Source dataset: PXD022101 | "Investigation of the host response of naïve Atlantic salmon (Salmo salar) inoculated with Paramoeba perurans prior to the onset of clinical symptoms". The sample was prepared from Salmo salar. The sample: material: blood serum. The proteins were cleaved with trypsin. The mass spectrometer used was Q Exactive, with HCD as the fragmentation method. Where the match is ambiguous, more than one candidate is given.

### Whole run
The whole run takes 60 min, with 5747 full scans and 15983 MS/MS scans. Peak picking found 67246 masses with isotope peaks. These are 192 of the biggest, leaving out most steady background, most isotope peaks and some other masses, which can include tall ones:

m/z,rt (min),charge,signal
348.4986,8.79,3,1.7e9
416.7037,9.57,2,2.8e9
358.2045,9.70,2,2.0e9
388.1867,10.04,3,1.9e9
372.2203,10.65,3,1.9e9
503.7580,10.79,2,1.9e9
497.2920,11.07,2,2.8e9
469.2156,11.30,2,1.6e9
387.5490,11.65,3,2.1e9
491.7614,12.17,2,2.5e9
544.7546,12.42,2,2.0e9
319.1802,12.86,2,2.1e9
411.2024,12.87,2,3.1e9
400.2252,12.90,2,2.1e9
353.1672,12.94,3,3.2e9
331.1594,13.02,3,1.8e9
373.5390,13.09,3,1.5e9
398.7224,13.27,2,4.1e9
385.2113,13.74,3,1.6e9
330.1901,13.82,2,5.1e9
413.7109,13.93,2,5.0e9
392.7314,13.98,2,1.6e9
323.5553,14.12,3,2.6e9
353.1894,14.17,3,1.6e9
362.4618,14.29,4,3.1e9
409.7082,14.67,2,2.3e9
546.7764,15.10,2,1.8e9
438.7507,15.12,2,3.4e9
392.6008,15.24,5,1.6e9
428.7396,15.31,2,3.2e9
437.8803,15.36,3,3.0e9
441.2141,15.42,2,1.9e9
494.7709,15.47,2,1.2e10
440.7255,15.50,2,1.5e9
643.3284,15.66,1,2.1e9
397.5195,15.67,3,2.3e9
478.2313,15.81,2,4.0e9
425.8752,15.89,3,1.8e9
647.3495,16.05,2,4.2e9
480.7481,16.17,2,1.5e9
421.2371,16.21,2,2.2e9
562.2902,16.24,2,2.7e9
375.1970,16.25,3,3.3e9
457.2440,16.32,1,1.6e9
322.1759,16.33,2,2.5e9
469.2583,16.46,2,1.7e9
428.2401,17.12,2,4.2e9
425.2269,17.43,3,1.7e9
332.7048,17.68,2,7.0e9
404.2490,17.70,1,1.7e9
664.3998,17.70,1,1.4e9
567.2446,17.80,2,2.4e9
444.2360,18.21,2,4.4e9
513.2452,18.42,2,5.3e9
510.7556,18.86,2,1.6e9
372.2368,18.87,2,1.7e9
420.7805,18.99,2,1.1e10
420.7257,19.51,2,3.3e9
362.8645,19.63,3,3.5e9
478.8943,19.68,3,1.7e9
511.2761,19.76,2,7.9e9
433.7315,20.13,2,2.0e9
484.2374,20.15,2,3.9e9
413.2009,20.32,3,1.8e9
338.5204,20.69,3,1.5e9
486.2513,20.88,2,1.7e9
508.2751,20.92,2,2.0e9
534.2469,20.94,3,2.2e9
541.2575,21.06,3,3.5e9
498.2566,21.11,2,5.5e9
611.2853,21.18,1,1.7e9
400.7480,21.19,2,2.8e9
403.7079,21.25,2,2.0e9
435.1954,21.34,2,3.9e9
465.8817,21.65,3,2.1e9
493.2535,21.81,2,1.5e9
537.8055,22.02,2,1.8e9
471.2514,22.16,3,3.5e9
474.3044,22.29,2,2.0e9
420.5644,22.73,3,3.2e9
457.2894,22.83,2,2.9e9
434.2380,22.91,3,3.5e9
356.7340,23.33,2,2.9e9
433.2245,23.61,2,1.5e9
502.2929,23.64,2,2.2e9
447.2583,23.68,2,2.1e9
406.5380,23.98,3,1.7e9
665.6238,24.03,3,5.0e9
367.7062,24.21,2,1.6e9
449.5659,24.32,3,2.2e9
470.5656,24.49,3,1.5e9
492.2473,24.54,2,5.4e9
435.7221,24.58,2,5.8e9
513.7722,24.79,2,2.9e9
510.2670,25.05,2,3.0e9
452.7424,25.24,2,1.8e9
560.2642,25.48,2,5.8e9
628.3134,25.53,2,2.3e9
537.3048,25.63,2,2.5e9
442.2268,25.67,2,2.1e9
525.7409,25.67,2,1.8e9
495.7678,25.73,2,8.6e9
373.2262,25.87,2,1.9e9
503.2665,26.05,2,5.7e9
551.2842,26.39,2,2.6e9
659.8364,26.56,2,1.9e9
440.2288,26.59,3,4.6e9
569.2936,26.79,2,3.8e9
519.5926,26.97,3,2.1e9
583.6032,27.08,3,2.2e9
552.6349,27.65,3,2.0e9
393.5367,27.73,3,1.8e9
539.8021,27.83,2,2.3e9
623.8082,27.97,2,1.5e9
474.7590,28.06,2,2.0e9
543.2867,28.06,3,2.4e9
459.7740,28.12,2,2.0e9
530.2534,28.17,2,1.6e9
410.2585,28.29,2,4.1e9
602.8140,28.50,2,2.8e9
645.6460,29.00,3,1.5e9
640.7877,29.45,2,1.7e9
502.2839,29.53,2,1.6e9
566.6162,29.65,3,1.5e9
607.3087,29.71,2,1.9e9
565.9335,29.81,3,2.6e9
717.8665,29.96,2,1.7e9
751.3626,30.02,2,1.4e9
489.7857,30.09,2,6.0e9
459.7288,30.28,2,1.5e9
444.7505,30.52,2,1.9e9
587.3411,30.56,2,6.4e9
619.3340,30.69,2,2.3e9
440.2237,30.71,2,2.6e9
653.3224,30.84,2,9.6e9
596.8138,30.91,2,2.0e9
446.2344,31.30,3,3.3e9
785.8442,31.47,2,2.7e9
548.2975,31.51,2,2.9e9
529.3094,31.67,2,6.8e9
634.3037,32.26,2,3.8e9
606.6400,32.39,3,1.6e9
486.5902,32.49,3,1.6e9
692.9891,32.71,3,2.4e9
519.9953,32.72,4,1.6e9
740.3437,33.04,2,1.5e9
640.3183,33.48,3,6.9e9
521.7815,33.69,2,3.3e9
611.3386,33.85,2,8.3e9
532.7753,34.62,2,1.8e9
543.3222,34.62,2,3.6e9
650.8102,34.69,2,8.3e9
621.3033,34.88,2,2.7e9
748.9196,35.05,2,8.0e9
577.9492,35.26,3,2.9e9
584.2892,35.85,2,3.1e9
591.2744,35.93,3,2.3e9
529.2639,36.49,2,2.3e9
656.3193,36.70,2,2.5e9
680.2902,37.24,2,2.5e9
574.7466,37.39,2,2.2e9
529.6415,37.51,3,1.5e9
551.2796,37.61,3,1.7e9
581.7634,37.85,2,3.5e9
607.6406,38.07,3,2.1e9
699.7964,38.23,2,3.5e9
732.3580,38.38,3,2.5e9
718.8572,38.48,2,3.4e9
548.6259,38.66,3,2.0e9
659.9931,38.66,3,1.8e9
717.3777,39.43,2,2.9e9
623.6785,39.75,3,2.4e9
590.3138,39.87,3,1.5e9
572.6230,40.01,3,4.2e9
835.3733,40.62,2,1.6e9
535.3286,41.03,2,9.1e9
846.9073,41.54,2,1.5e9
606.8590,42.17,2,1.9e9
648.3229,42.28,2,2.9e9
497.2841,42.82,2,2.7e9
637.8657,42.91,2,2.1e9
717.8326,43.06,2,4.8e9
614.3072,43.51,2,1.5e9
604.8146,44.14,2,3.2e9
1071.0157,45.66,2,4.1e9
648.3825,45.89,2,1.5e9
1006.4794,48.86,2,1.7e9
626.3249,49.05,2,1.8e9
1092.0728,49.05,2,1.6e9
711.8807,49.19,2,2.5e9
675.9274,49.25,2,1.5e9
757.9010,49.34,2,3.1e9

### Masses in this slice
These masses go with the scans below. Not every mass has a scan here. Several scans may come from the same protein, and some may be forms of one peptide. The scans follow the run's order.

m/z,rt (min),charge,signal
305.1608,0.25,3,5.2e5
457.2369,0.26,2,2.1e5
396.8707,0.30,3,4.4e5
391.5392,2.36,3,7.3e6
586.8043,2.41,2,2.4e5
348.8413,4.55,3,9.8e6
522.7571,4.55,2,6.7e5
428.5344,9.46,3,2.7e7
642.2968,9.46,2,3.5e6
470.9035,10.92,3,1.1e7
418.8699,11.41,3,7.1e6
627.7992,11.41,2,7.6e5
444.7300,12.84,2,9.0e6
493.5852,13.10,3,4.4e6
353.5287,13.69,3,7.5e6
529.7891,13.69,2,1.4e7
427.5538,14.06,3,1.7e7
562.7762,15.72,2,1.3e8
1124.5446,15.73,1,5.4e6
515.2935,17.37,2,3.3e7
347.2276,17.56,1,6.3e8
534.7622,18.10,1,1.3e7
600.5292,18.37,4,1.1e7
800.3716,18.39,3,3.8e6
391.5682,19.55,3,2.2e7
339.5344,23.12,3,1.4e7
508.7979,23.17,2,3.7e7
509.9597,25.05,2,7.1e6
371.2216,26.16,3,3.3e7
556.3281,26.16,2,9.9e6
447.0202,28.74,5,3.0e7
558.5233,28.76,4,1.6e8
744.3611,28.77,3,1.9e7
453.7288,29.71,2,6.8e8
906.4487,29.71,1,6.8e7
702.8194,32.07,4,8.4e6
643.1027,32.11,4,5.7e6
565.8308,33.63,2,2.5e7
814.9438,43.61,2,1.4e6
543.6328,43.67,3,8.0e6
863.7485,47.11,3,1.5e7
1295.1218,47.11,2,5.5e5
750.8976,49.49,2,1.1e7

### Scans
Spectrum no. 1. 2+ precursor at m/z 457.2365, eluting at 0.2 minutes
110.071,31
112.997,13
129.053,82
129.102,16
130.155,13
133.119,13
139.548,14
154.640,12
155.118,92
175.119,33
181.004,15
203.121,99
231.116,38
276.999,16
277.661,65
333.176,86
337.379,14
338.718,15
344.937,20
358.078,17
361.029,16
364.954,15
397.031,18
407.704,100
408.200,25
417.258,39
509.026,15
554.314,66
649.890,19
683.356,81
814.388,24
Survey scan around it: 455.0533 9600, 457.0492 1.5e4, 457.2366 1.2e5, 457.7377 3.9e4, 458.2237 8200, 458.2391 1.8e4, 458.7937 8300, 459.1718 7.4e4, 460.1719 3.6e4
Assignments: 175.119 [y1] | 417.258 [y3] | 554.314 [y4] | 277.661 [y4^2] | 683.356 [y5] | 814.388 [y6] | 407.704 [y6^2] | 231.116 [b2] | 333.176 [y5-18^2] | 203.121 [a2] | 110.071 [H immonium]
Suggested sequence: VMEHNKR (almost certain, 98%)
Protein: Cystein proteinase inhibitor protein salarin (salarin, Q70SU8)

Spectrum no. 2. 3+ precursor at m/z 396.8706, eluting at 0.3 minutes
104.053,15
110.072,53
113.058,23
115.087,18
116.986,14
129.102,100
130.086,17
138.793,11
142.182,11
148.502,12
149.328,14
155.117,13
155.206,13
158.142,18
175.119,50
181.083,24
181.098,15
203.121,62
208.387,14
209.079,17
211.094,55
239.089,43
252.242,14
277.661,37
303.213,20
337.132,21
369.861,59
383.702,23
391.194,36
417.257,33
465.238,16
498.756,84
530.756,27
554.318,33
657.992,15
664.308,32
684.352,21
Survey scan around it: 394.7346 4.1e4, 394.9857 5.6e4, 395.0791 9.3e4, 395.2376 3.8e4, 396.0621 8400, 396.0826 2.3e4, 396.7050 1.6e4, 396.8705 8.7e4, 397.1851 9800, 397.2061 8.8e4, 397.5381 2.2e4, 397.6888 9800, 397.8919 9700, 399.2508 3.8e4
Compared with scan 1, this peptide measures about 275.13 Da heavier. Shared peaks include that scan's y1, y3, y4 and y4^2.
Assignments: 175.119 [y1] | 303.213 [y2] | 417.257 [y3] | 554.318 [y4] | 277.661 [y4^2] | 465.238 [y7^2] | 530.756 [y8^2] | 498.756 [y8-64^2] | 391.194 [precursor-17^3] | 104.053 [M immonium] | 110.072 [H immonium]
Suggested sequence: KMVM(+15.99)EHNKR (highly likely, 95%)
Protein: Cystein proteinase inhibitor protein salarin (salarin, Q70SU8)

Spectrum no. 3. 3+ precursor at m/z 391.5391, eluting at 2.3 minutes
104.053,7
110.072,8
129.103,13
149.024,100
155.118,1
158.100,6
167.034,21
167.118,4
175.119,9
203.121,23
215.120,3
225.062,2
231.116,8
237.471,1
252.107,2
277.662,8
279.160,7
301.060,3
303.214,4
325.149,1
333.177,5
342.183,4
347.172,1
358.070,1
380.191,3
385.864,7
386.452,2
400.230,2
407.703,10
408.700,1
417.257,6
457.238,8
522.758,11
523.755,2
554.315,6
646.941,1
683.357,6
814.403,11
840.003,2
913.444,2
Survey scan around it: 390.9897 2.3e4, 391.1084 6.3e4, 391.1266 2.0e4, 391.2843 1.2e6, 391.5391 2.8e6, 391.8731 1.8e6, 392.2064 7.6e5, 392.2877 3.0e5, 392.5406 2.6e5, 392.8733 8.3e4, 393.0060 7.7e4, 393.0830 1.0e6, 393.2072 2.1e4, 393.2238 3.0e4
Against scan 2, this peptide measures about 15.99 Da lighter. Shared peaks include scan 2's y1, y2, y3, y4 and y4^2. Shifted by that mass, divided by the ion's charge: that scan's y7^2 to 457.238, y8^2 to 522.758.
Assignments: 175.119 [y1] | 303.214 [y2] | 417.257 [y3] | 554.315 [y4] | 277.662 [y4^2] | 683.357 [y5] | 342.183 [y5^2] | 814.403 [y6] | 407.703 [y6^2] | 457.238 [y7^2] | 522.758 [y8^2] | 400.230 [y3-17] | 333.177 [y5-18^2] | 385.864 [precursor-17^3] | 104.053 [M immonium] | 110.072 [H immonium]
Suggested sequence: KMVMEHNKR (almost certain, 99%)
Protein: Cystein proteinase inhibitor protein salarin (salarin, Q70SU8)

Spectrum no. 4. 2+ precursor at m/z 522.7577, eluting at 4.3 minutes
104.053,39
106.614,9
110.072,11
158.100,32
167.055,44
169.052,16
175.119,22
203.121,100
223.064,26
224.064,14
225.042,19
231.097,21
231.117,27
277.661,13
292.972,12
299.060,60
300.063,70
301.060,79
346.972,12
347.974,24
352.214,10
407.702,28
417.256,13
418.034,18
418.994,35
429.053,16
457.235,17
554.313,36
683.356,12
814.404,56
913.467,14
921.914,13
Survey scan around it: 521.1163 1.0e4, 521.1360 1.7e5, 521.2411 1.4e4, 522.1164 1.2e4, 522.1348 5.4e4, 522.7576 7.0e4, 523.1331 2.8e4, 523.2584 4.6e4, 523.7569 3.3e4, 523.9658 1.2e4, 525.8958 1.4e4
Relative to scan 3, this peptide measures about 128.09 Da lighter. Recurring here: scan 3's y1, y3, y4, y4^2, y5, y6, y6^2 and y7^2.
Assignments: 175.119 [y1] | 417.256 [y3] | 554.313 [y4] | 277.661 [y4^2] | 683.356 [y5] | 814.404 [y6] | 407.702 [y6^2] | 913.467 [y7] | 457.235 [y7^2] | 231.117 [b2] | 203.121 [a2] | 104.053 [M immonium] | 110.072 [H immonium]
Suggested sequence: MVMEHNKR (almost certain, 99%)
Protein: Cystein proteinase inhibitor protein salarin (salarin, Q70SU8)

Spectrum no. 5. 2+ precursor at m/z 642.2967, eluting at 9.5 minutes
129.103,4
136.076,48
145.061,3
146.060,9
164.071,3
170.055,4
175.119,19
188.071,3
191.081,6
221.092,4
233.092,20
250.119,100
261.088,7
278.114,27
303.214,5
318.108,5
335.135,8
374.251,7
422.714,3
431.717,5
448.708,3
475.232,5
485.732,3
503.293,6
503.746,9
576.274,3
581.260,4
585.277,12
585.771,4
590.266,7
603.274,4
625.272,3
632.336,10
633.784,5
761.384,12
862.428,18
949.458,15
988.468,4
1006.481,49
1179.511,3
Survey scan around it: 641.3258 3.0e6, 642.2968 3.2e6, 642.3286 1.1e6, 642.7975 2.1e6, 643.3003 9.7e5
Assignments: 175.119 [y1] | 303.214 [y2] | 374.251 [y3] | 503.293 [y4] | 632.336 [y5] | 761.384 [y6] | 862.428 [y7] | 431.717 [y7^2] | 949.458 [y8] | 475.232 [y8^2] | 1006.481 [y9] | 503.746 [y9^2] | 585.277 [y10^2] | 278.114 [b2] | 335.135 [b3] | 422.714 [y7-18^2] | 988.468 [y9-18] | 576.274 [y10-18^2] | 261.088 [b2-17] | 318.108 [b3-17] | 250.119 [a2] | 633.784 [precursor-17^2] | 145.061 [int(GS)] | 221.092 [int(YG)] | 136.076 [Y immonium]
Suggested sequence: NYGSTEEEAKR (almost certain, 99%)
Protein: Cystein proteinase inhibitor protein salarin (salarin, Q70SU8)

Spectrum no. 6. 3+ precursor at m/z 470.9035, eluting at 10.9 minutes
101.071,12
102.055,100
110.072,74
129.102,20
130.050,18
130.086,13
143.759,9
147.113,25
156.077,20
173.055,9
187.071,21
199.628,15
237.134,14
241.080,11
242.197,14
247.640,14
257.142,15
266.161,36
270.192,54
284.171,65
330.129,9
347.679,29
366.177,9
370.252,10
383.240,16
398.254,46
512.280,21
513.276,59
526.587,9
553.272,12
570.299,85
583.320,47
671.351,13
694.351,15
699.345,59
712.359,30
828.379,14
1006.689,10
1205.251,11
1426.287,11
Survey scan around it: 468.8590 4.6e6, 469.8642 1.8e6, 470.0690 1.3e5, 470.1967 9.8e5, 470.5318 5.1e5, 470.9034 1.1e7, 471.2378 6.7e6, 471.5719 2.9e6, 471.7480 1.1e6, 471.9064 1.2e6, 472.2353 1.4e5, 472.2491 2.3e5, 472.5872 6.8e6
Assignments: 147.113 [y1] | 284.171 [y2] | 383.240 [y3] | 512.280 [y4] | 583.320 [y5] | 712.359 [y6] | 270.192 [b2] | 398.254 [b3] | 199.628 [b3^2] | 513.276 [b4] | 257.142 [b4^2] | 570.299 [b5] | 699.345 [b6] | 828.379 [b7] | 129.102 [y1-18] | 130.086 [y1-17] | 266.161 [y2-18] | 247.640 [y4-18^2] | 694.351 [y6-18] | 347.679 [y6-18^2] | 553.272 [b5-17] | 242.197 [a2] | 370.252 [a3] | 671.351 [a6] | 173.055 [int(DG)] | 187.071 [int(GE)] | 237.134 [int(VH)] | 330.129 [int(EEA)] | 366.177 [int(EVH)] | 101.071 [Q immonium] | 102.055 [E immonium] | 110.072 [H immonium]
Suggested sequence: RLQDGEEAEVHK (almost certain, 99%)
Protein: Cystein proteinase inhibitor protein salarin (salarin, Q70SU8)

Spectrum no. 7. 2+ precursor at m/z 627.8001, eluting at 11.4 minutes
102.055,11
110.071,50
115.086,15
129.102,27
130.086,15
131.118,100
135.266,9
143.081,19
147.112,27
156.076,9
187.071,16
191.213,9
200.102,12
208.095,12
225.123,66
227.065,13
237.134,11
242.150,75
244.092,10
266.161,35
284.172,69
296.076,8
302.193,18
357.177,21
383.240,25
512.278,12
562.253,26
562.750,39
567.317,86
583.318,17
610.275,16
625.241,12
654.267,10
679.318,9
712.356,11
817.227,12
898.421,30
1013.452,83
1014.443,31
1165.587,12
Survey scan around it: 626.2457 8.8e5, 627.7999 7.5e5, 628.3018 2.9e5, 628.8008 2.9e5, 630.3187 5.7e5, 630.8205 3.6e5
Relative to scan 6, the neutral mass is about 156.10 Da lighter. Recurring here: that scan's y1, y2, y3, y4, y5 and y6. Moved by the same mass: scan 6's b3 to 242.150 (b2 here), b4 to 357.177 (b3 here).
Assignments: 147.112 [y1] | 284.172 [y2] | 383.240 [y3] | 512.278 [y4] | 583.318 [y5] | 712.356 [y6] | 898.421 [y8] | 1013.452 [y9] | 242.150 [b2] | 357.177 [b3] | 129.102 [y1-18] | 130.086 [y1-17] | 266.161 [y2-18] | 562.253 [y10-18^2] | 562.750 [y10-17^2] | 225.123 [b2-17] | 654.267 [b6-18] | 187.071 [int(GE)] | 237.134 [int(VH)] | 244.092 [int(QD)] | 102.055 [E immonium] | 110.071 [H immonium]
Suggested sequence: LQDGEEAEVHK (almost certain, 99%)
Protein: Cystein proteinase inhibitor protein salarin (salarin, Q70SU8)

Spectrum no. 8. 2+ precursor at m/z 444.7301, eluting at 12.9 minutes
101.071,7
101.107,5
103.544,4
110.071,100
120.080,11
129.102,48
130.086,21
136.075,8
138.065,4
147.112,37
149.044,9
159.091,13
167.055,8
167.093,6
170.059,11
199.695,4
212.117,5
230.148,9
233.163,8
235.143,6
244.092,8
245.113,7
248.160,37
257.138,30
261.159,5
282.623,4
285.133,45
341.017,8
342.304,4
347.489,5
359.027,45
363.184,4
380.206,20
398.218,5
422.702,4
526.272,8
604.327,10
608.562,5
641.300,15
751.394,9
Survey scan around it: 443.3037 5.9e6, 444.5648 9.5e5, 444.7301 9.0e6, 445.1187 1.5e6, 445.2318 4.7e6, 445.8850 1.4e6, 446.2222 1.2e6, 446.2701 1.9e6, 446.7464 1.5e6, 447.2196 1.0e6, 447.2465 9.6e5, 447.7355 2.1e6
Assignments: 147.112 [y1] | 248.160 [y2] | 363.184 [y3] | 604.327 [y5] | 751.394 [y6] | 285.133 [b2] | 398.218 [b3] | 526.272 [b4] | 641.300 [b5] | 129.102 [y1-18] | 130.086 [y1-17] | 230.148 [y2-18] | 380.206 [b3-18] | 257.138 [a2] | 233.163 [int(FL-28)] | 244.092 [int(QD)] | 261.159 [int(FL)] | 101.071 [Q immonium] | 101.107 [K immonium] | 110.071 [H immonium] | 120.080 [F immonium]
Suggested sequence: HFLQDTK (almost certain, 99%)
Protein: Beta-Ala-His dipeptidase (CNDP1, B5X118)

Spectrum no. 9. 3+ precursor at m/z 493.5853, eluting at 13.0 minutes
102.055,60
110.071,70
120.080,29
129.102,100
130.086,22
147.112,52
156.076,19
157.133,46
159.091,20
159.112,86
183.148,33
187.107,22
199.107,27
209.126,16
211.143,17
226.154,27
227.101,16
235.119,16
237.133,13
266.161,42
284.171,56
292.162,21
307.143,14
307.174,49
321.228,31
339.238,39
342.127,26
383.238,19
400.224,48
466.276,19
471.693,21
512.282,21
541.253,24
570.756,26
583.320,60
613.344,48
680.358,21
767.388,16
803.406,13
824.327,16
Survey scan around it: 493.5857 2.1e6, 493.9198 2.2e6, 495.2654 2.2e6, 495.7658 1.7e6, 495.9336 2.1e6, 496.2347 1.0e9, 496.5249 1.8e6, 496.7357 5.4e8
Assignments: 147.112 [y1] | 284.171 [y2] | 383.238 [y3] | 512.282 [y4] | 583.320 [y5] | 292.162 [y5^2] | 570.756 [y10^2] | 226.154 [b2] | 339.238 [b3] | 680.358 [b6] | 767.388 [b7] | 129.102 [y1-18] | 130.086 [y1-17] | 266.161 [y2-18] | 209.126 [b2-17] | 321.228 [b3-18] | 342.127 [int(PED)] | 102.055 [E immonium] | 110.071 [H immonium]
Suggested sequence: KPLPEDSEAEVHK (almost certain, 99%)
Protein: Cystein proteinase inhibitor protein salarin (salarin, Q70SU8)

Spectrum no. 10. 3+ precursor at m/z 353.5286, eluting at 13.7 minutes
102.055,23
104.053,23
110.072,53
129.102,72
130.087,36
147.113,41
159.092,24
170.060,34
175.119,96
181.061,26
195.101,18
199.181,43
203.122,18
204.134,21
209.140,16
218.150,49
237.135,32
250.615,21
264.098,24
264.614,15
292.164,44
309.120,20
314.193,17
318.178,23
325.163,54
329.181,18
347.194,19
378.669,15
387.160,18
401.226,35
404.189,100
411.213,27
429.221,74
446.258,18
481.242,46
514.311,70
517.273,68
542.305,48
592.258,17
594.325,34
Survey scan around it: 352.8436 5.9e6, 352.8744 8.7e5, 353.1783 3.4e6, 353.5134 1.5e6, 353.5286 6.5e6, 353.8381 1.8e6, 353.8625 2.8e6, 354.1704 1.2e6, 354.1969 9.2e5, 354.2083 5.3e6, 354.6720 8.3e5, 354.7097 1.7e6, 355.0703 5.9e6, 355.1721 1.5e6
Assignments: 175.119 [y1] | 404.189 [y3] | 517.273 [y4] | 429.221 [b5] | 542.305 [b6] | 387.160 [y3-17] | 325.163 [b4-17] | 411.213 [b5-18] | 401.226 [a5] | 514.311 [a6] | 329.181 [int(GASL)]
Suggested sequence: RGGASLINDR (highly likely, 90%)
Protein: Mannan-binding lectin serine protease 2 (LOC106597909, A0A1S3QWE3)

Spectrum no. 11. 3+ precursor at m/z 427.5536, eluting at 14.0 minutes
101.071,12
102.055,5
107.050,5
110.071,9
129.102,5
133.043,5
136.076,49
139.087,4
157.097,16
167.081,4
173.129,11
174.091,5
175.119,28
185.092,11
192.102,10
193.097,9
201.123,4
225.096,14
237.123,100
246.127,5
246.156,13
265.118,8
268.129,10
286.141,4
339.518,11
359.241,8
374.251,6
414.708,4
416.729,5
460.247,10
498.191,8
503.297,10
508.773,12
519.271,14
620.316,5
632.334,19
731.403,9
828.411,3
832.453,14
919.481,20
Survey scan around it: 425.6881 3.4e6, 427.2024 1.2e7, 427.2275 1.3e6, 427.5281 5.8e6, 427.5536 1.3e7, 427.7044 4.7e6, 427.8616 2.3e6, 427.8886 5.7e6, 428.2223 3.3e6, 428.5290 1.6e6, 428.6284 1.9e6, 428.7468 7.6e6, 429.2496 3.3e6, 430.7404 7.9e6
Assignments: 175.119 [y1] | 374.251 [y3] | 503.297 [y4] | 632.334 [y5] | 731.403 [y6] | 832.453 [y7] | 416.729 [y7^2] | 919.481 [y8] | 460.247 [y8^2] | 508.773 [y9^2] | 339.518 [y9^3] | 265.118 [b2] | 237.123 [a2] | 157.097 [int(PS-28)] | 167.081 [int(PS-18)] | 173.129 [int(TV-28)] | 185.092 [int(PS)] | 201.123 [int(TV)] | 268.129 [int(PST-18)] | 286.141 [int(PST)] | 102.055 [E immonium] | 136.076 [Y immonium]
Suggested sequence: TYPSTVEEAKR (almost certain, 98%)
Protein: Cystein proteinase inhibitor protein salarin (salarin, Q70SU8)

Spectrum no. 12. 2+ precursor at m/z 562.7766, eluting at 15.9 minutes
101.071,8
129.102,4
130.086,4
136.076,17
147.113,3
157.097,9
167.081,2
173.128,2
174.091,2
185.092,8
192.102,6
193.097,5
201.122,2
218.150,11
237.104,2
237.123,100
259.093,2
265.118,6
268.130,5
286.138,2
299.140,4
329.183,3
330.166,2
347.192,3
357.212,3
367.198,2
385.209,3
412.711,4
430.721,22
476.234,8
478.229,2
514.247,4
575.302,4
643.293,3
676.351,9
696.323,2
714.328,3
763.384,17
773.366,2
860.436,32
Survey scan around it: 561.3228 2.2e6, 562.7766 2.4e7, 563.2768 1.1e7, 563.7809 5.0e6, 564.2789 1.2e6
Relative to scan 11, the neutral mass is about 156.10 Da lighter. Recurring here: that scan's b2. Moved by the same mass: scan 11's y3 to 218.150 (y2 here), y4 to 347.192 (y3 here), y5 to 476.234 (y4 here), y6 to 575.302 (y5 here), y7 to 676.351 (y6 here).
Assignments: 147.113 [y1] | 218.150 [y2] | 347.192 [y3] | 476.234 [y4] | 575.302 [y5] | 676.351 [y6] | 763.384 [y7] | 860.436 [y8] | 430.721 [y8^2] | 265.118 [b2] | 129.102 [y1-18] | 130.086 [y1-17] | 201.122 [y2-17] | 329.183 [y3-18] | 330.166 [y3-17] | 237.123 [a2] | 157.097 [int(PS-28)] | 167.081 [int(PS-18)] | 185.092 [int(PS)] | 259.093 [int(EE)] | 268.130 [int(PST-18)] | 286.138 [int(PST)] | 385.209 [int(PSTV)] | 514.247 [int(PSTVE)] | 643.293 [int(PSTVEE)] | 136.076 [Y immonium]
Suggested sequence: TYPSTVEEAK (almost certain, 99%)
Protein: Cystein proteinase inhibitor protein salarin (salarin, Q70SU8)

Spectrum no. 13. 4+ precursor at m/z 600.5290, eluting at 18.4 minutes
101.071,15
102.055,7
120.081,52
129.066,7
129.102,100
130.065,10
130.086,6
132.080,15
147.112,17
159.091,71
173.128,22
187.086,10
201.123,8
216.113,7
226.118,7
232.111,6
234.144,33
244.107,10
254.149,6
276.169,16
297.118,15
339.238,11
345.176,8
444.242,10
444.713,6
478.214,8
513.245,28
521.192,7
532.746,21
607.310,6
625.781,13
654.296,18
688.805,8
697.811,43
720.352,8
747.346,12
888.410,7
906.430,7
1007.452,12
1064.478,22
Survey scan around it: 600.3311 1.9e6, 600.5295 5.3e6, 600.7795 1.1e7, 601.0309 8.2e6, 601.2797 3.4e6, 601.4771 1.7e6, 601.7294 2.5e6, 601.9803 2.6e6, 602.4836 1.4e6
Assignments: 147.112 [y1] | 234.144 [y2] | 478.214 [y4] | 720.352 [y6] | 1007.452 [y9] | 1064.478 [y10] | 532.746 [y10^2] | 625.781 [y11^2] | 654.296 [y12^2] | 697.811 [y13^2] | 747.346 [y14^2] | 276.169 [b2] | 906.430 [b8] | 129.102 [y1-18] | 130.086 [y1-17] | 345.176 [y3-18] | 688.805 [y13-18^2] | 888.410 [b8-18] | 444.713 [b8-18^2] | 173.128 [int(TV-28)] | 201.123 [int(TV)] | 216.113 [int(GW-28)] | 244.107 [int(GW)] | 101.071 [Q immonium] | 102.055 [E immonium] | 120.081 [F immonium] | 159.091 [W immonium]
Suggested sequence: FKEGQQSTVSGWGGTENKDESK (highly likely, 90%)
Protein: Mannan-binding lectin serine protease 2 (LOC106597909, A0A1S3QWE3)

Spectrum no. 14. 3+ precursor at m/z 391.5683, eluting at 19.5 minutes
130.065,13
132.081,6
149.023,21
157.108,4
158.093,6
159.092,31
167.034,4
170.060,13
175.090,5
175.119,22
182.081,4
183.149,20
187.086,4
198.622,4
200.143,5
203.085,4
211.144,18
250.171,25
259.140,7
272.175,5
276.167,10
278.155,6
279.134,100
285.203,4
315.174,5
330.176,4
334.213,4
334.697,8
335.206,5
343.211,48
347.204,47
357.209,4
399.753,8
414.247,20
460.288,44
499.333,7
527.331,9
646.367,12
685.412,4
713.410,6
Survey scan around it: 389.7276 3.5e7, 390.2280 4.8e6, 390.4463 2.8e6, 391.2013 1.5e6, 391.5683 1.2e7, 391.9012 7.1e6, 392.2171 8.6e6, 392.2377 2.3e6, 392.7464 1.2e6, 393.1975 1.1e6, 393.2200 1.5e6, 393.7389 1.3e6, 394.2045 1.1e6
Assignments: 175.119 [y1] | 276.167 [y2] | 347.204 [y3] | 460.288 [y4] | 646.367 [y5] | 285.203 [b2] | 414.247 [b3] | 527.331 [b4] | 713.410 [b5] | 357.209 [b5^2] | 157.108 [y1-18] | 158.093 [y1-17] | 259.140 [y2-17] | 330.176 [y3-17] | 315.174 [y5-17^2] | 198.622 [b3-18^2] | 499.333 [a4] | 685.412 [a5] | 159.092 [W immonium]
Suggested sequence: RKEIWLATR (almost certain, 99%)
Protein: Cystein proteinase inhibitor protein salarin (salarin, Q70SU8)

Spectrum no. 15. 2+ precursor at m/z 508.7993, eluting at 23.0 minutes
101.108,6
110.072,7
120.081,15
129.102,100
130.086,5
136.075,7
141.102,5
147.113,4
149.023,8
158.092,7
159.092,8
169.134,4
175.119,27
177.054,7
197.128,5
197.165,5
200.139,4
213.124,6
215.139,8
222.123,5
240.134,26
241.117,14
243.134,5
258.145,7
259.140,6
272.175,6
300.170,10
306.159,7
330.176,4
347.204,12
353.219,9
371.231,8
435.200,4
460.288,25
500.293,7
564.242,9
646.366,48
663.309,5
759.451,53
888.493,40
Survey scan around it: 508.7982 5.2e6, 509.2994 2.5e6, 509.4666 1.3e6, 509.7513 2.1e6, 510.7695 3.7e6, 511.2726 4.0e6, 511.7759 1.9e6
Against scan 14, the neutral mass is about 156.10 Da lighter. Shared peaks include that scan's y1, y3, y4 and y5. Shifted by that mass: scan 14's b3 to 258.145 (b2 here), b4 to 371.231 (b3 here).
Assignments: 175.119 [y1] | 347.204 [y3] | 460.288 [y4] | 646.366 [y5] | 759.451 [y6] | 888.493 [y7] | 258.145 [b2] | 371.231 [b3] | 158.092 [y1-17] | 259.140 [y2-17] | 330.176 [y3-17] | 240.134 [b2-18] | 241.117 [b2-17] | 353.219 [b3-18] | 101.108 [a1] | 215.139 [int(EI-28)] | 243.134 [int(EI)] | 272.175 [int(IW-28)] | 300.170 [int(IW)] | 159.092 [W immonium]
Suggested sequence: KEIWLATR (almost certain, 99%)
Protein: Cystein proteinase inhibitor protein salarin (salarin, Q70SU8)

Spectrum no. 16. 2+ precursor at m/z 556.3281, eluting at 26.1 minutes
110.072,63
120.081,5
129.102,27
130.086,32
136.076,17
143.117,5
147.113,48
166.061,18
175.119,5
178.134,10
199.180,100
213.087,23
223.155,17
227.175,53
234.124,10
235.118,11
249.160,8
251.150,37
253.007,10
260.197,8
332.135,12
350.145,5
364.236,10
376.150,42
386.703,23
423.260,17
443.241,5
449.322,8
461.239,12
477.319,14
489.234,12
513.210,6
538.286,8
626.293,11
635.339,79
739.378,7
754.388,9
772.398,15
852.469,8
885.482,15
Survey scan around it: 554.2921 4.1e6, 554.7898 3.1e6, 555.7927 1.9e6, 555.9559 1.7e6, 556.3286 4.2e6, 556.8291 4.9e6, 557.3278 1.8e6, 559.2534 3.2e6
Assignments: 147.113 [y1] | 260.197 [y2] | 423.260 [y3] | 538.286 [y4] | 635.339 [y5] | 772.398 [y6] | 386.703 [y6^2] | 885.482 [y7] | 443.241 [y7^2] | 227.175 [b2] | 477.319 [b4] | 852.469 [b7] | 129.102 [y1-18] | 130.086 [y1-17] | 754.388 [y6-18] | 199.180 [a2] | 449.322 [a4] | 213.087 [int(PD)] | 223.155 [int(IH-28)] | 235.118 [int(HP)] | 251.150 [int(IH)] | 350.145 [int(HPD)] | 364.236 [int(IIH)] | 376.150 [int(PDY)] | 489.234 [int(PDYI)] | 513.210 [int(HPDY)] | 110.072 [H immonium] | 136.076 [Y immonium]
Suggested sequence: IIIHPDYIK (almost certain, 99%)
Protein: Mannan-binding lectin serine protease 2 (LOC106597909, A0A1S3QWE3)

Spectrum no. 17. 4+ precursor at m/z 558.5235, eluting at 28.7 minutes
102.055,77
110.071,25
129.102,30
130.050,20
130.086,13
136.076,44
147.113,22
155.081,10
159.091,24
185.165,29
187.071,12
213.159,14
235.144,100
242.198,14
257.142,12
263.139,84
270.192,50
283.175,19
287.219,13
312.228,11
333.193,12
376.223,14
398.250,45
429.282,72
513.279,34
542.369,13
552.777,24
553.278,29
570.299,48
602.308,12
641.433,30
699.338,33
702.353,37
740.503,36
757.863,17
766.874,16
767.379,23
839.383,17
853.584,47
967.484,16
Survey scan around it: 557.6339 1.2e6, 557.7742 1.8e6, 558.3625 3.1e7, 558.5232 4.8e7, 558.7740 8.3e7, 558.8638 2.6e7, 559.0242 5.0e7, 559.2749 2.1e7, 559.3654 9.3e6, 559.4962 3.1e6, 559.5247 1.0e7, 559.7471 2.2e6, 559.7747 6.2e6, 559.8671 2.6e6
Against scan 6, this peptide measures about 820.38 Da heavier. Shared peaks include that scan's b2, b3, b4, b4^2, b5, b6 and y1.
Assignments: 147.113 [y1] | 333.193 [y2] | 967.484 [y7] | 552.777 [y8^2] | 602.308 [y9^2] | 702.353 [y11^2] | 766.874 [y12^2] | 270.192 [b2] | 398.250 [b3] | 513.279 [b4] | 257.142 [b4^2] | 570.299 [b5] | 699.338 [b6] | 129.102 [y1-18] | 130.086 [y1-17] | 757.863 [y12-18^2] | 553.278 [b5-17] | 242.198 [a2] | 187.071 [int(GE)] | 102.055 [E immonium] | 110.071 [H immonium] | 159.091 [W immonium] | 767.379 [y12^2 isotope]
Suggested sequence: RLQDGEEAEVHKEFETWK (almost certain, 99%)
Protein: Cystein proteinase inhibitor protein salarin (salarin, Q70SU8)
Probably co-isolated: YVIVVIPGKK/2 at m/z 558.36, with 263.139 [b2] | 376.223 [b3] | 429.282 [y4] | 542.369 [y5] | 641.433 [y6] | 740.503 [y7] | 853.584 [y8]

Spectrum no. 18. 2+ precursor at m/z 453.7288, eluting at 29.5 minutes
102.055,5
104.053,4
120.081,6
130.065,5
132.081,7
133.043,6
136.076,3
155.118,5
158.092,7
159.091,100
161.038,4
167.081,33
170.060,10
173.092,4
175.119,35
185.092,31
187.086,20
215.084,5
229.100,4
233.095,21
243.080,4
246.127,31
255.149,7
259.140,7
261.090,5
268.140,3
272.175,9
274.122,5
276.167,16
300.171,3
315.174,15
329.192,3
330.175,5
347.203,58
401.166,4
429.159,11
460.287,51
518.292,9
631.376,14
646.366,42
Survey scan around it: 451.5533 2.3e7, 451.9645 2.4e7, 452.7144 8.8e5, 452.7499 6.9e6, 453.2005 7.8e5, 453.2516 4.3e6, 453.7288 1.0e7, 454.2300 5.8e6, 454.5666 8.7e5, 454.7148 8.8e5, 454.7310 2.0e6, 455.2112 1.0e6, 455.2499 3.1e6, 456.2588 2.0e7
Assignments: 175.119 [y1] | 276.167 [y2] | 347.203 [y3] | 460.287 [y4] | 646.366 [y5] | 261.090 [b2] | 158.092 [y1-17] | 259.140 [y2-17] | 329.192 [y3-18] | 330.175 [y3-17] | 315.174 [y5-17^2] | 243.080 [b2-18] | 429.159 [b3-18] | 102.055 [a1] | 233.095 [a2] | 173.092 [int(AT)] | 272.175 [int(WL-28)] | 300.171 [int(WL)] | 104.053 [M immonium] | 159.091 [W immonium]
Suggested sequence: EMWLATR (almost certain, 99%)
Protein: Cystein proteinase inhibitor protein salarin (salarin, Q70SU8)

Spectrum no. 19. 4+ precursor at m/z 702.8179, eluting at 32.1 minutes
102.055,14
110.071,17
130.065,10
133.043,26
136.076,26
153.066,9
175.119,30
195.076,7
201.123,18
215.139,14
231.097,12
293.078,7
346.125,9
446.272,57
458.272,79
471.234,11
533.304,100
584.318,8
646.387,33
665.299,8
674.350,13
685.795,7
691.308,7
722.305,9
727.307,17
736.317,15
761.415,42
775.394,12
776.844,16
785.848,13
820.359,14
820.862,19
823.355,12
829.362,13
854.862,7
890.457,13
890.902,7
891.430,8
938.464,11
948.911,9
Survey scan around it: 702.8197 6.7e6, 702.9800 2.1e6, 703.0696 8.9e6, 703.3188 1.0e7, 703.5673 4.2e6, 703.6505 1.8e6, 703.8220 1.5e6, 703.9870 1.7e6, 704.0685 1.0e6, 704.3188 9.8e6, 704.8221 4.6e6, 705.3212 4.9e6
Assignments: 175.119 [y1] | 446.272 [y4] | 533.304 [y5] | 646.387 [y6] | 761.415 [y7] | 890.457 [y8] | 471.234 [b4] | 584.318 [b5] | 685.795 [b12^2] | 736.317 [b13^2] | 785.848 [b14^2] | 829.362 [b15^2] | 727.307 [b13-18^2] | 776.844 [b14-18^2] | 820.359 [b15-18^2] | 201.123 [int(TV)] | 215.139 [int(TL)] | 231.097 [int(TE)] | 346.125 [int(TED)] | 102.055 [E immonium] | 110.071 [H immonium] | 133.043 [C(cam) immonium] | 136.076 [Y immonium] | 820.862 [b15-18^2 isotope]
Suggested sequence: LGYHLDTDGHTC(+57.02)TVSC(+57.02)TEDLSGTLR (almost certain, 99%)
Protein: Mannan-binding lectin serine protease 2 (LOC106597909, A0A1S3QWE3)

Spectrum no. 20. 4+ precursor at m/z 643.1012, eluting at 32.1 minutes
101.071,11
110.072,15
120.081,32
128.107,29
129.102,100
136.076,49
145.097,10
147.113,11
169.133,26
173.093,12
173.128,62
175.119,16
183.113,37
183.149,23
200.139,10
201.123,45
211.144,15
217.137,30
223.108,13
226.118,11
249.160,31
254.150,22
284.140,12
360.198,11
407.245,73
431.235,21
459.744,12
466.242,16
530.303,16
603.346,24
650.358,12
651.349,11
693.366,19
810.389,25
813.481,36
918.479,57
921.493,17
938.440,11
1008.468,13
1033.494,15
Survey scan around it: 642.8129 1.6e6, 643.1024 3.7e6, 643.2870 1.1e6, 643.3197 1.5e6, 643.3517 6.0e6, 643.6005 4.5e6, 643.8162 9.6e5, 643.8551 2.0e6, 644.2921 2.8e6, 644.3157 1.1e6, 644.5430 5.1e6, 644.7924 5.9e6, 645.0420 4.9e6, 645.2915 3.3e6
Assignments: 175.119 [y1] | 360.198 [y3] | 431.235 [y4] | 530.303 [y5] | 693.366 [y6] | 918.479 [y8] | 459.744 [y8^2] | 921.493 [y16^2] | 201.123 [b2] | 183.113 [b2-18] | 254.150 [b3-18] | 173.128 [a2] | 101.071 [Q immonium] | 136.076 [Y immonium]
Suggested sequence: VTATVGAKPWVANLKDPQYVAGQR (highly likely, 90%)
Protein: Beta-Ala-His dipeptidase (CNDP1, B5X118)

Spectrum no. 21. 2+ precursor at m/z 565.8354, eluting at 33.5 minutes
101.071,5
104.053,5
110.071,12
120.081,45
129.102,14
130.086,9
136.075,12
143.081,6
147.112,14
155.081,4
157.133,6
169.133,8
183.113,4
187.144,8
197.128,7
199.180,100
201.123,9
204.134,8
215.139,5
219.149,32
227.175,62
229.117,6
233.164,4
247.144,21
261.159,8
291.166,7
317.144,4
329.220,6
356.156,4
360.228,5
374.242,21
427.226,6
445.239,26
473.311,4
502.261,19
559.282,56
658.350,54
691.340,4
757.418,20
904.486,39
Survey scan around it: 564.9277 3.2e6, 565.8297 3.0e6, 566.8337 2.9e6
Assignments: 147.112 [y1] | 204.134 [y2] | 291.166 [y3] | 445.239 [y5] | 502.261 [y6] | 559.282 [y7] | 658.350 [y8] | 757.418 [y9] | 904.486 [y10] | 227.175 [b2] | 374.242 [b3] | 473.311 [b4] | 129.102 [y1-18] | 130.086 [y1-17] | 427.226 [y5-18] | 199.180 [a2] | 155.081 [int(GP)] | 219.149 [int(FV-28)] | 233.164 [int(IF-28)] | 247.144 [int(FV)] | 261.159 [int(IF)] | 360.228 [int(IFV)] | 120.081 [F immonium]
Suggested sequence: IIFVVGGPGSGK (highly likely, 90%)
Protein: Adenylate kinase isoenzyme 1 (LOC100194622, A0ABM3FAL5)

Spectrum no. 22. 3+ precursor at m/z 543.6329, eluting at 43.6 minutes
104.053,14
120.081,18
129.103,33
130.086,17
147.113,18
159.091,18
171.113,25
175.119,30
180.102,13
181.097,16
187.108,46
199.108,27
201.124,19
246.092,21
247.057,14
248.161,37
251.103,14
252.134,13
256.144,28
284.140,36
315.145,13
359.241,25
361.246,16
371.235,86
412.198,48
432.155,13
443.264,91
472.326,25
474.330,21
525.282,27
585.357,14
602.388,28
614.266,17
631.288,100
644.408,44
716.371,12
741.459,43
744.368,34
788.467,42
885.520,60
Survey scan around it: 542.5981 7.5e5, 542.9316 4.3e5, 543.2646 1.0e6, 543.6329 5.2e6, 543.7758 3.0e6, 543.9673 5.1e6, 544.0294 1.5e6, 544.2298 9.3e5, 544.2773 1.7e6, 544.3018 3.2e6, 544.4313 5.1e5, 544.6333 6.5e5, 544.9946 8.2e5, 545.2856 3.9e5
Assignments: 147.113 [y1] | 248.161 [y2] | 361.246 [y3] | 474.330 [y4] | 602.388 [y5] | 788.467 [y6] | 885.520 [y7] | 443.264 [y7^2] | 631.288 [b6] | 744.368 [b7] | 129.103 [y1-18] | 130.086 [y1-17] | 585.357 [y5-17] | 614.266 [b6-17] | 246.092 [int(NM)] | 256.144 [int(PW-28)] | 284.140 [int(PW)] | 315.145 [int(WQ)] | 412.198 [int(PWQ)] | 432.155 [int(NMGE)] | 525.282 [int(IPWQ)] | 104.053 [M immonium] | 159.091 [W immonium]
Suggested sequence: KANMGEIPWQLLTK (almost certain, 99%)
Protein: Mannan-binding lectin serine protease 2 (LOC106597909, A0A1S3QWE3)

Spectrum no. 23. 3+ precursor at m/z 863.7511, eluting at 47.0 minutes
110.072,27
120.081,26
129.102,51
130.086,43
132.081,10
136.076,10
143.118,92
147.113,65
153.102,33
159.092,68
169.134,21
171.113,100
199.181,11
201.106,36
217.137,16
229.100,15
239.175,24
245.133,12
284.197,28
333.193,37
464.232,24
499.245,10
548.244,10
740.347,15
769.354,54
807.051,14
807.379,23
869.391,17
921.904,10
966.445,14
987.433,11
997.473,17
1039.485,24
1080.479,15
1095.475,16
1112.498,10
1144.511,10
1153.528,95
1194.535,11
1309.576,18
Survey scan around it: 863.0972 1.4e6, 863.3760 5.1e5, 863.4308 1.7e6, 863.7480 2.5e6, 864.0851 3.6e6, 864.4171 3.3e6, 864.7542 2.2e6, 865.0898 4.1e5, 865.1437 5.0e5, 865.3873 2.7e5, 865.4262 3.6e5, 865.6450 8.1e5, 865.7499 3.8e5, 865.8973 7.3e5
Assignments: 147.113 [y1] | 333.193 [y2] | 464.232 [y3] | 740.347 [y5] | 869.391 [y6] | 997.473 [y7] | 499.245 [y7^2] | 1112.498 [y8] | 1039.485 [y16^2] | 1153.528 [y18^2] | 769.354 [y18^3] | 807.051 [y19^3] | 171.113 [b2] | 284.197 [b3] | 129.102 [y1-18] | 130.086 [y1-17] | 1095.475 [y8-17] | 548.244 [y8-17^2] | 1144.511 [y18-18^2] | 153.102 [b2-18] | 143.118 [a2] | 201.106 [int(PM-28)] | 229.100 [int(PM)] | 120.081 [F immonium] | 159.092 [W immonium] | 807.379 [y19^3 isotope]
Suggested sequence: GLLPMPRPEEEEVDKEFEMWK (almost certain, 99%)
Protein: Cystein proteinase inhibitor protein salarin (salarin, Q70SU8)

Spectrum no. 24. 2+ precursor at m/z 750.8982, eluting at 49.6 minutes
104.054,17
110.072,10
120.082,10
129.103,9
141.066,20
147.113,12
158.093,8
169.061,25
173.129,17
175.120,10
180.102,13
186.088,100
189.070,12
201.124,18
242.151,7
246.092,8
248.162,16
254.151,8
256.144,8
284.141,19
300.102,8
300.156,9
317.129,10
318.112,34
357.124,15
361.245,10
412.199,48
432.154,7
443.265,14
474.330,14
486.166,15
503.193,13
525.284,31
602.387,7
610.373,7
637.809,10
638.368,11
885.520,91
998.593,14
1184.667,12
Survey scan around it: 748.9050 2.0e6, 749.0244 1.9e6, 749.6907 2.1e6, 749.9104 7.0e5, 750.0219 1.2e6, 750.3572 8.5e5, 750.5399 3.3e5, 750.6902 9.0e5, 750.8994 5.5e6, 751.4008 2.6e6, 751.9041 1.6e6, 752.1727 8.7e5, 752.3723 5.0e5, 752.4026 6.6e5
Compared with scan 22, the neutral mass is about 128.10 Da lighter. Shared peaks include scan 22's y1, y2, y3, y4, y5, y7 and y7^2. Shifted by that mass: that scan's b6 to 503.193 (b5 here).
Assignments: 147.113 [y1] | 248.162 [y2] | 361.245 [y3] | 474.330 [y4] | 602.387 [y5] | 885.520 [y7] | 443.265 [y7^2] | 1184.667 [y10] | 186.088 [b2] | 317.129 [b3] | 503.193 [b5] | 129.103 [y1-18] | 169.061 [b2-17] | 300.102 [b3-17] | 357.124 [b4-17] | 486.166 [b5-17] | 158.093 [a2] | 189.070 [int(MG)] | 242.151 [int(QL)] | 246.092 [int(NM)] | 256.144 [int(PW-28)] | 284.141 [int(PW)] | 300.156 [int(GEI)] | 318.112 [int(MGE)] | 412.199 [int(PWQ)] | 432.154 [int(NMGE)] | 525.284 [int(IPWQ)] | 638.368 [int(PWQLL)] | 104.054 [M immonium]
Suggested sequence: ANMGEIPWQLLTK (almost certain, 99%)
Protein: Mannan-binding lectin serine protease 2 (LOC106597909, A0A1S3QWE3)

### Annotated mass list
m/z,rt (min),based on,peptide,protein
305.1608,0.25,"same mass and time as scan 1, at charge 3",VMEHNKR,salarin
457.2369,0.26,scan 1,VMEHNKR,salarin
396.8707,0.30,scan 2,KMVM(+15.99)EHNKR,salarin
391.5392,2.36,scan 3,KMVMEHNKR,salarin
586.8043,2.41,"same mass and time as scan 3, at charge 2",KMVMEHNKR,salarin
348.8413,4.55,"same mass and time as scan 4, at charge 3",MVMEHNKR,salarin
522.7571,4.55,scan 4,MVMEHNKR,salarin
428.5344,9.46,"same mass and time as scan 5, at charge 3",NYGSTEEEAKR,salarin
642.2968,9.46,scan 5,NYGSTEEEAKR,salarin
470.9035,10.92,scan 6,RLQDGEEAEVHK,salarin
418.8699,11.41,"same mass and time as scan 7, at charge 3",LQDGEEAEVHK,salarin
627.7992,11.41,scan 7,LQDGEEAEVHK,salarin
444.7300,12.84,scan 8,HFLQDTK,CNDP1
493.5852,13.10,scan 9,KPLPEDSEAEVHK,salarin
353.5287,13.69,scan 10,RGGASLINDR,Mannan-binding lectin serine protease 2 (A0A1S3QWE3)
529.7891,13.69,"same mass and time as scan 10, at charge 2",RGGASLINDR,Mannan-binding lectin serine protease 2 (A0A1S3QWE3)
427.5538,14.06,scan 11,TYPSTVEEAKR,salarin
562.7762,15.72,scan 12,TYPSTVEEAK,salarin
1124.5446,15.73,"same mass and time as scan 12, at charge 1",TYPSTVEEAK,salarin
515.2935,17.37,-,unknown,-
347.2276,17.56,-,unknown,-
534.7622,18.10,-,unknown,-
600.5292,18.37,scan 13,FKEGQQSTVSGWGGTENKDESK,Mannan-binding lectin serine protease 2 (A0A1S3QWE3)
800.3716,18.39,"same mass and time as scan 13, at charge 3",FKEGQQSTVSGWGGTENKDESK,Mannan-binding lectin serine protease 2 (A0A1S3QWE3)
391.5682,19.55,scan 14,RKEIWLATR,salarin
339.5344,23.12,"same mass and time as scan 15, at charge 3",KEIWLATR,salarin
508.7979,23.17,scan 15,KEIWLATR,salarin
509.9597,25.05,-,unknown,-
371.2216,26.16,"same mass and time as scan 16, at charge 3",IIIHPDYIK,Mannan-binding lectin serine protease 2 (A0A1S3QWE3)
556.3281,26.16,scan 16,IIIHPDYIK,Mannan-binding lectin serine protease 2 (A0A1S3QWE3)
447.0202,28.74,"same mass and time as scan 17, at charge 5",RLQDGEEAEVHKEFETWK,salarin
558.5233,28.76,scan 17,RLQDGEEAEVHKEFETWK,salarin
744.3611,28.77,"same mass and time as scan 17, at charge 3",RLQDGEEAEVHKEFETWK,salarin
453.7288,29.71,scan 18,EMWLATR,salarin
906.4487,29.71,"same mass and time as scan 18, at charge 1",EMWLATR,salarin
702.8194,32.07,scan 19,LGYHLDTDGHTC(+57.02)TVSC(+57.02)TEDLSGTLR,Mannan-binding lectin serine protease 2 (A0A1S3QWE3)
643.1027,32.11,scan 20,VTATVGAKPWVANLKDPQYVAGQR,CNDP1
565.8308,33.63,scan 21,IIFVVGGPGSGK,Adenylate kinase isoenzyme 1 (A0ABM3FAL5)
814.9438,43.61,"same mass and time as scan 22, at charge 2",KANMGEIPWQLLTK,Mannan-binding lectin serine protease 2 (A0A1S3QWE3)
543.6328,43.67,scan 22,KANMGEIPWQLLTK,Mannan-binding lectin serine protease 2 (A0A1S3QWE3)
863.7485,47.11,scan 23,GLLPMPRPEEEEVDKEFEMWK,salarin
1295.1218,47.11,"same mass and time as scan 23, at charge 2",GLLPMPRPEEEEVDKEFEMWK,salarin
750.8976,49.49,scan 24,ANMGEIPWQLLTK,Mannan-binding lectin serine protease 2 (A0A1S3QWE3)

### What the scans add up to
- Scans 1, 2, 3, 4, 5, 6, 7, 9, 11, 12, 14, 15, 17, 18 and 23: 14 peptides of Cystein proteinase inhibitor protein salarin (salarin, Q70SU8). These scans cover residues 20-32, 56-62, 97-117, 133-141, 144-150, 207-217, 261-278, 284-294 and 303-311 of its 342 residues.
- Scans 8 and 20: 2 peptides of Beta-Ala-His dipeptidase (CNDP1, B5X118). These scans cover residues 292-298 and 373-396 of its 471 residues.
- Scans 10, 13, 16, 19, 22 and 24: 6 peptides of Mannan-binding lectin serine protease 2 (LOC106597909, A0A1S3QWE3). These scans cover residues 161-185, 438-451, 455-464, 508-516 and 557-578 of its 696 residues.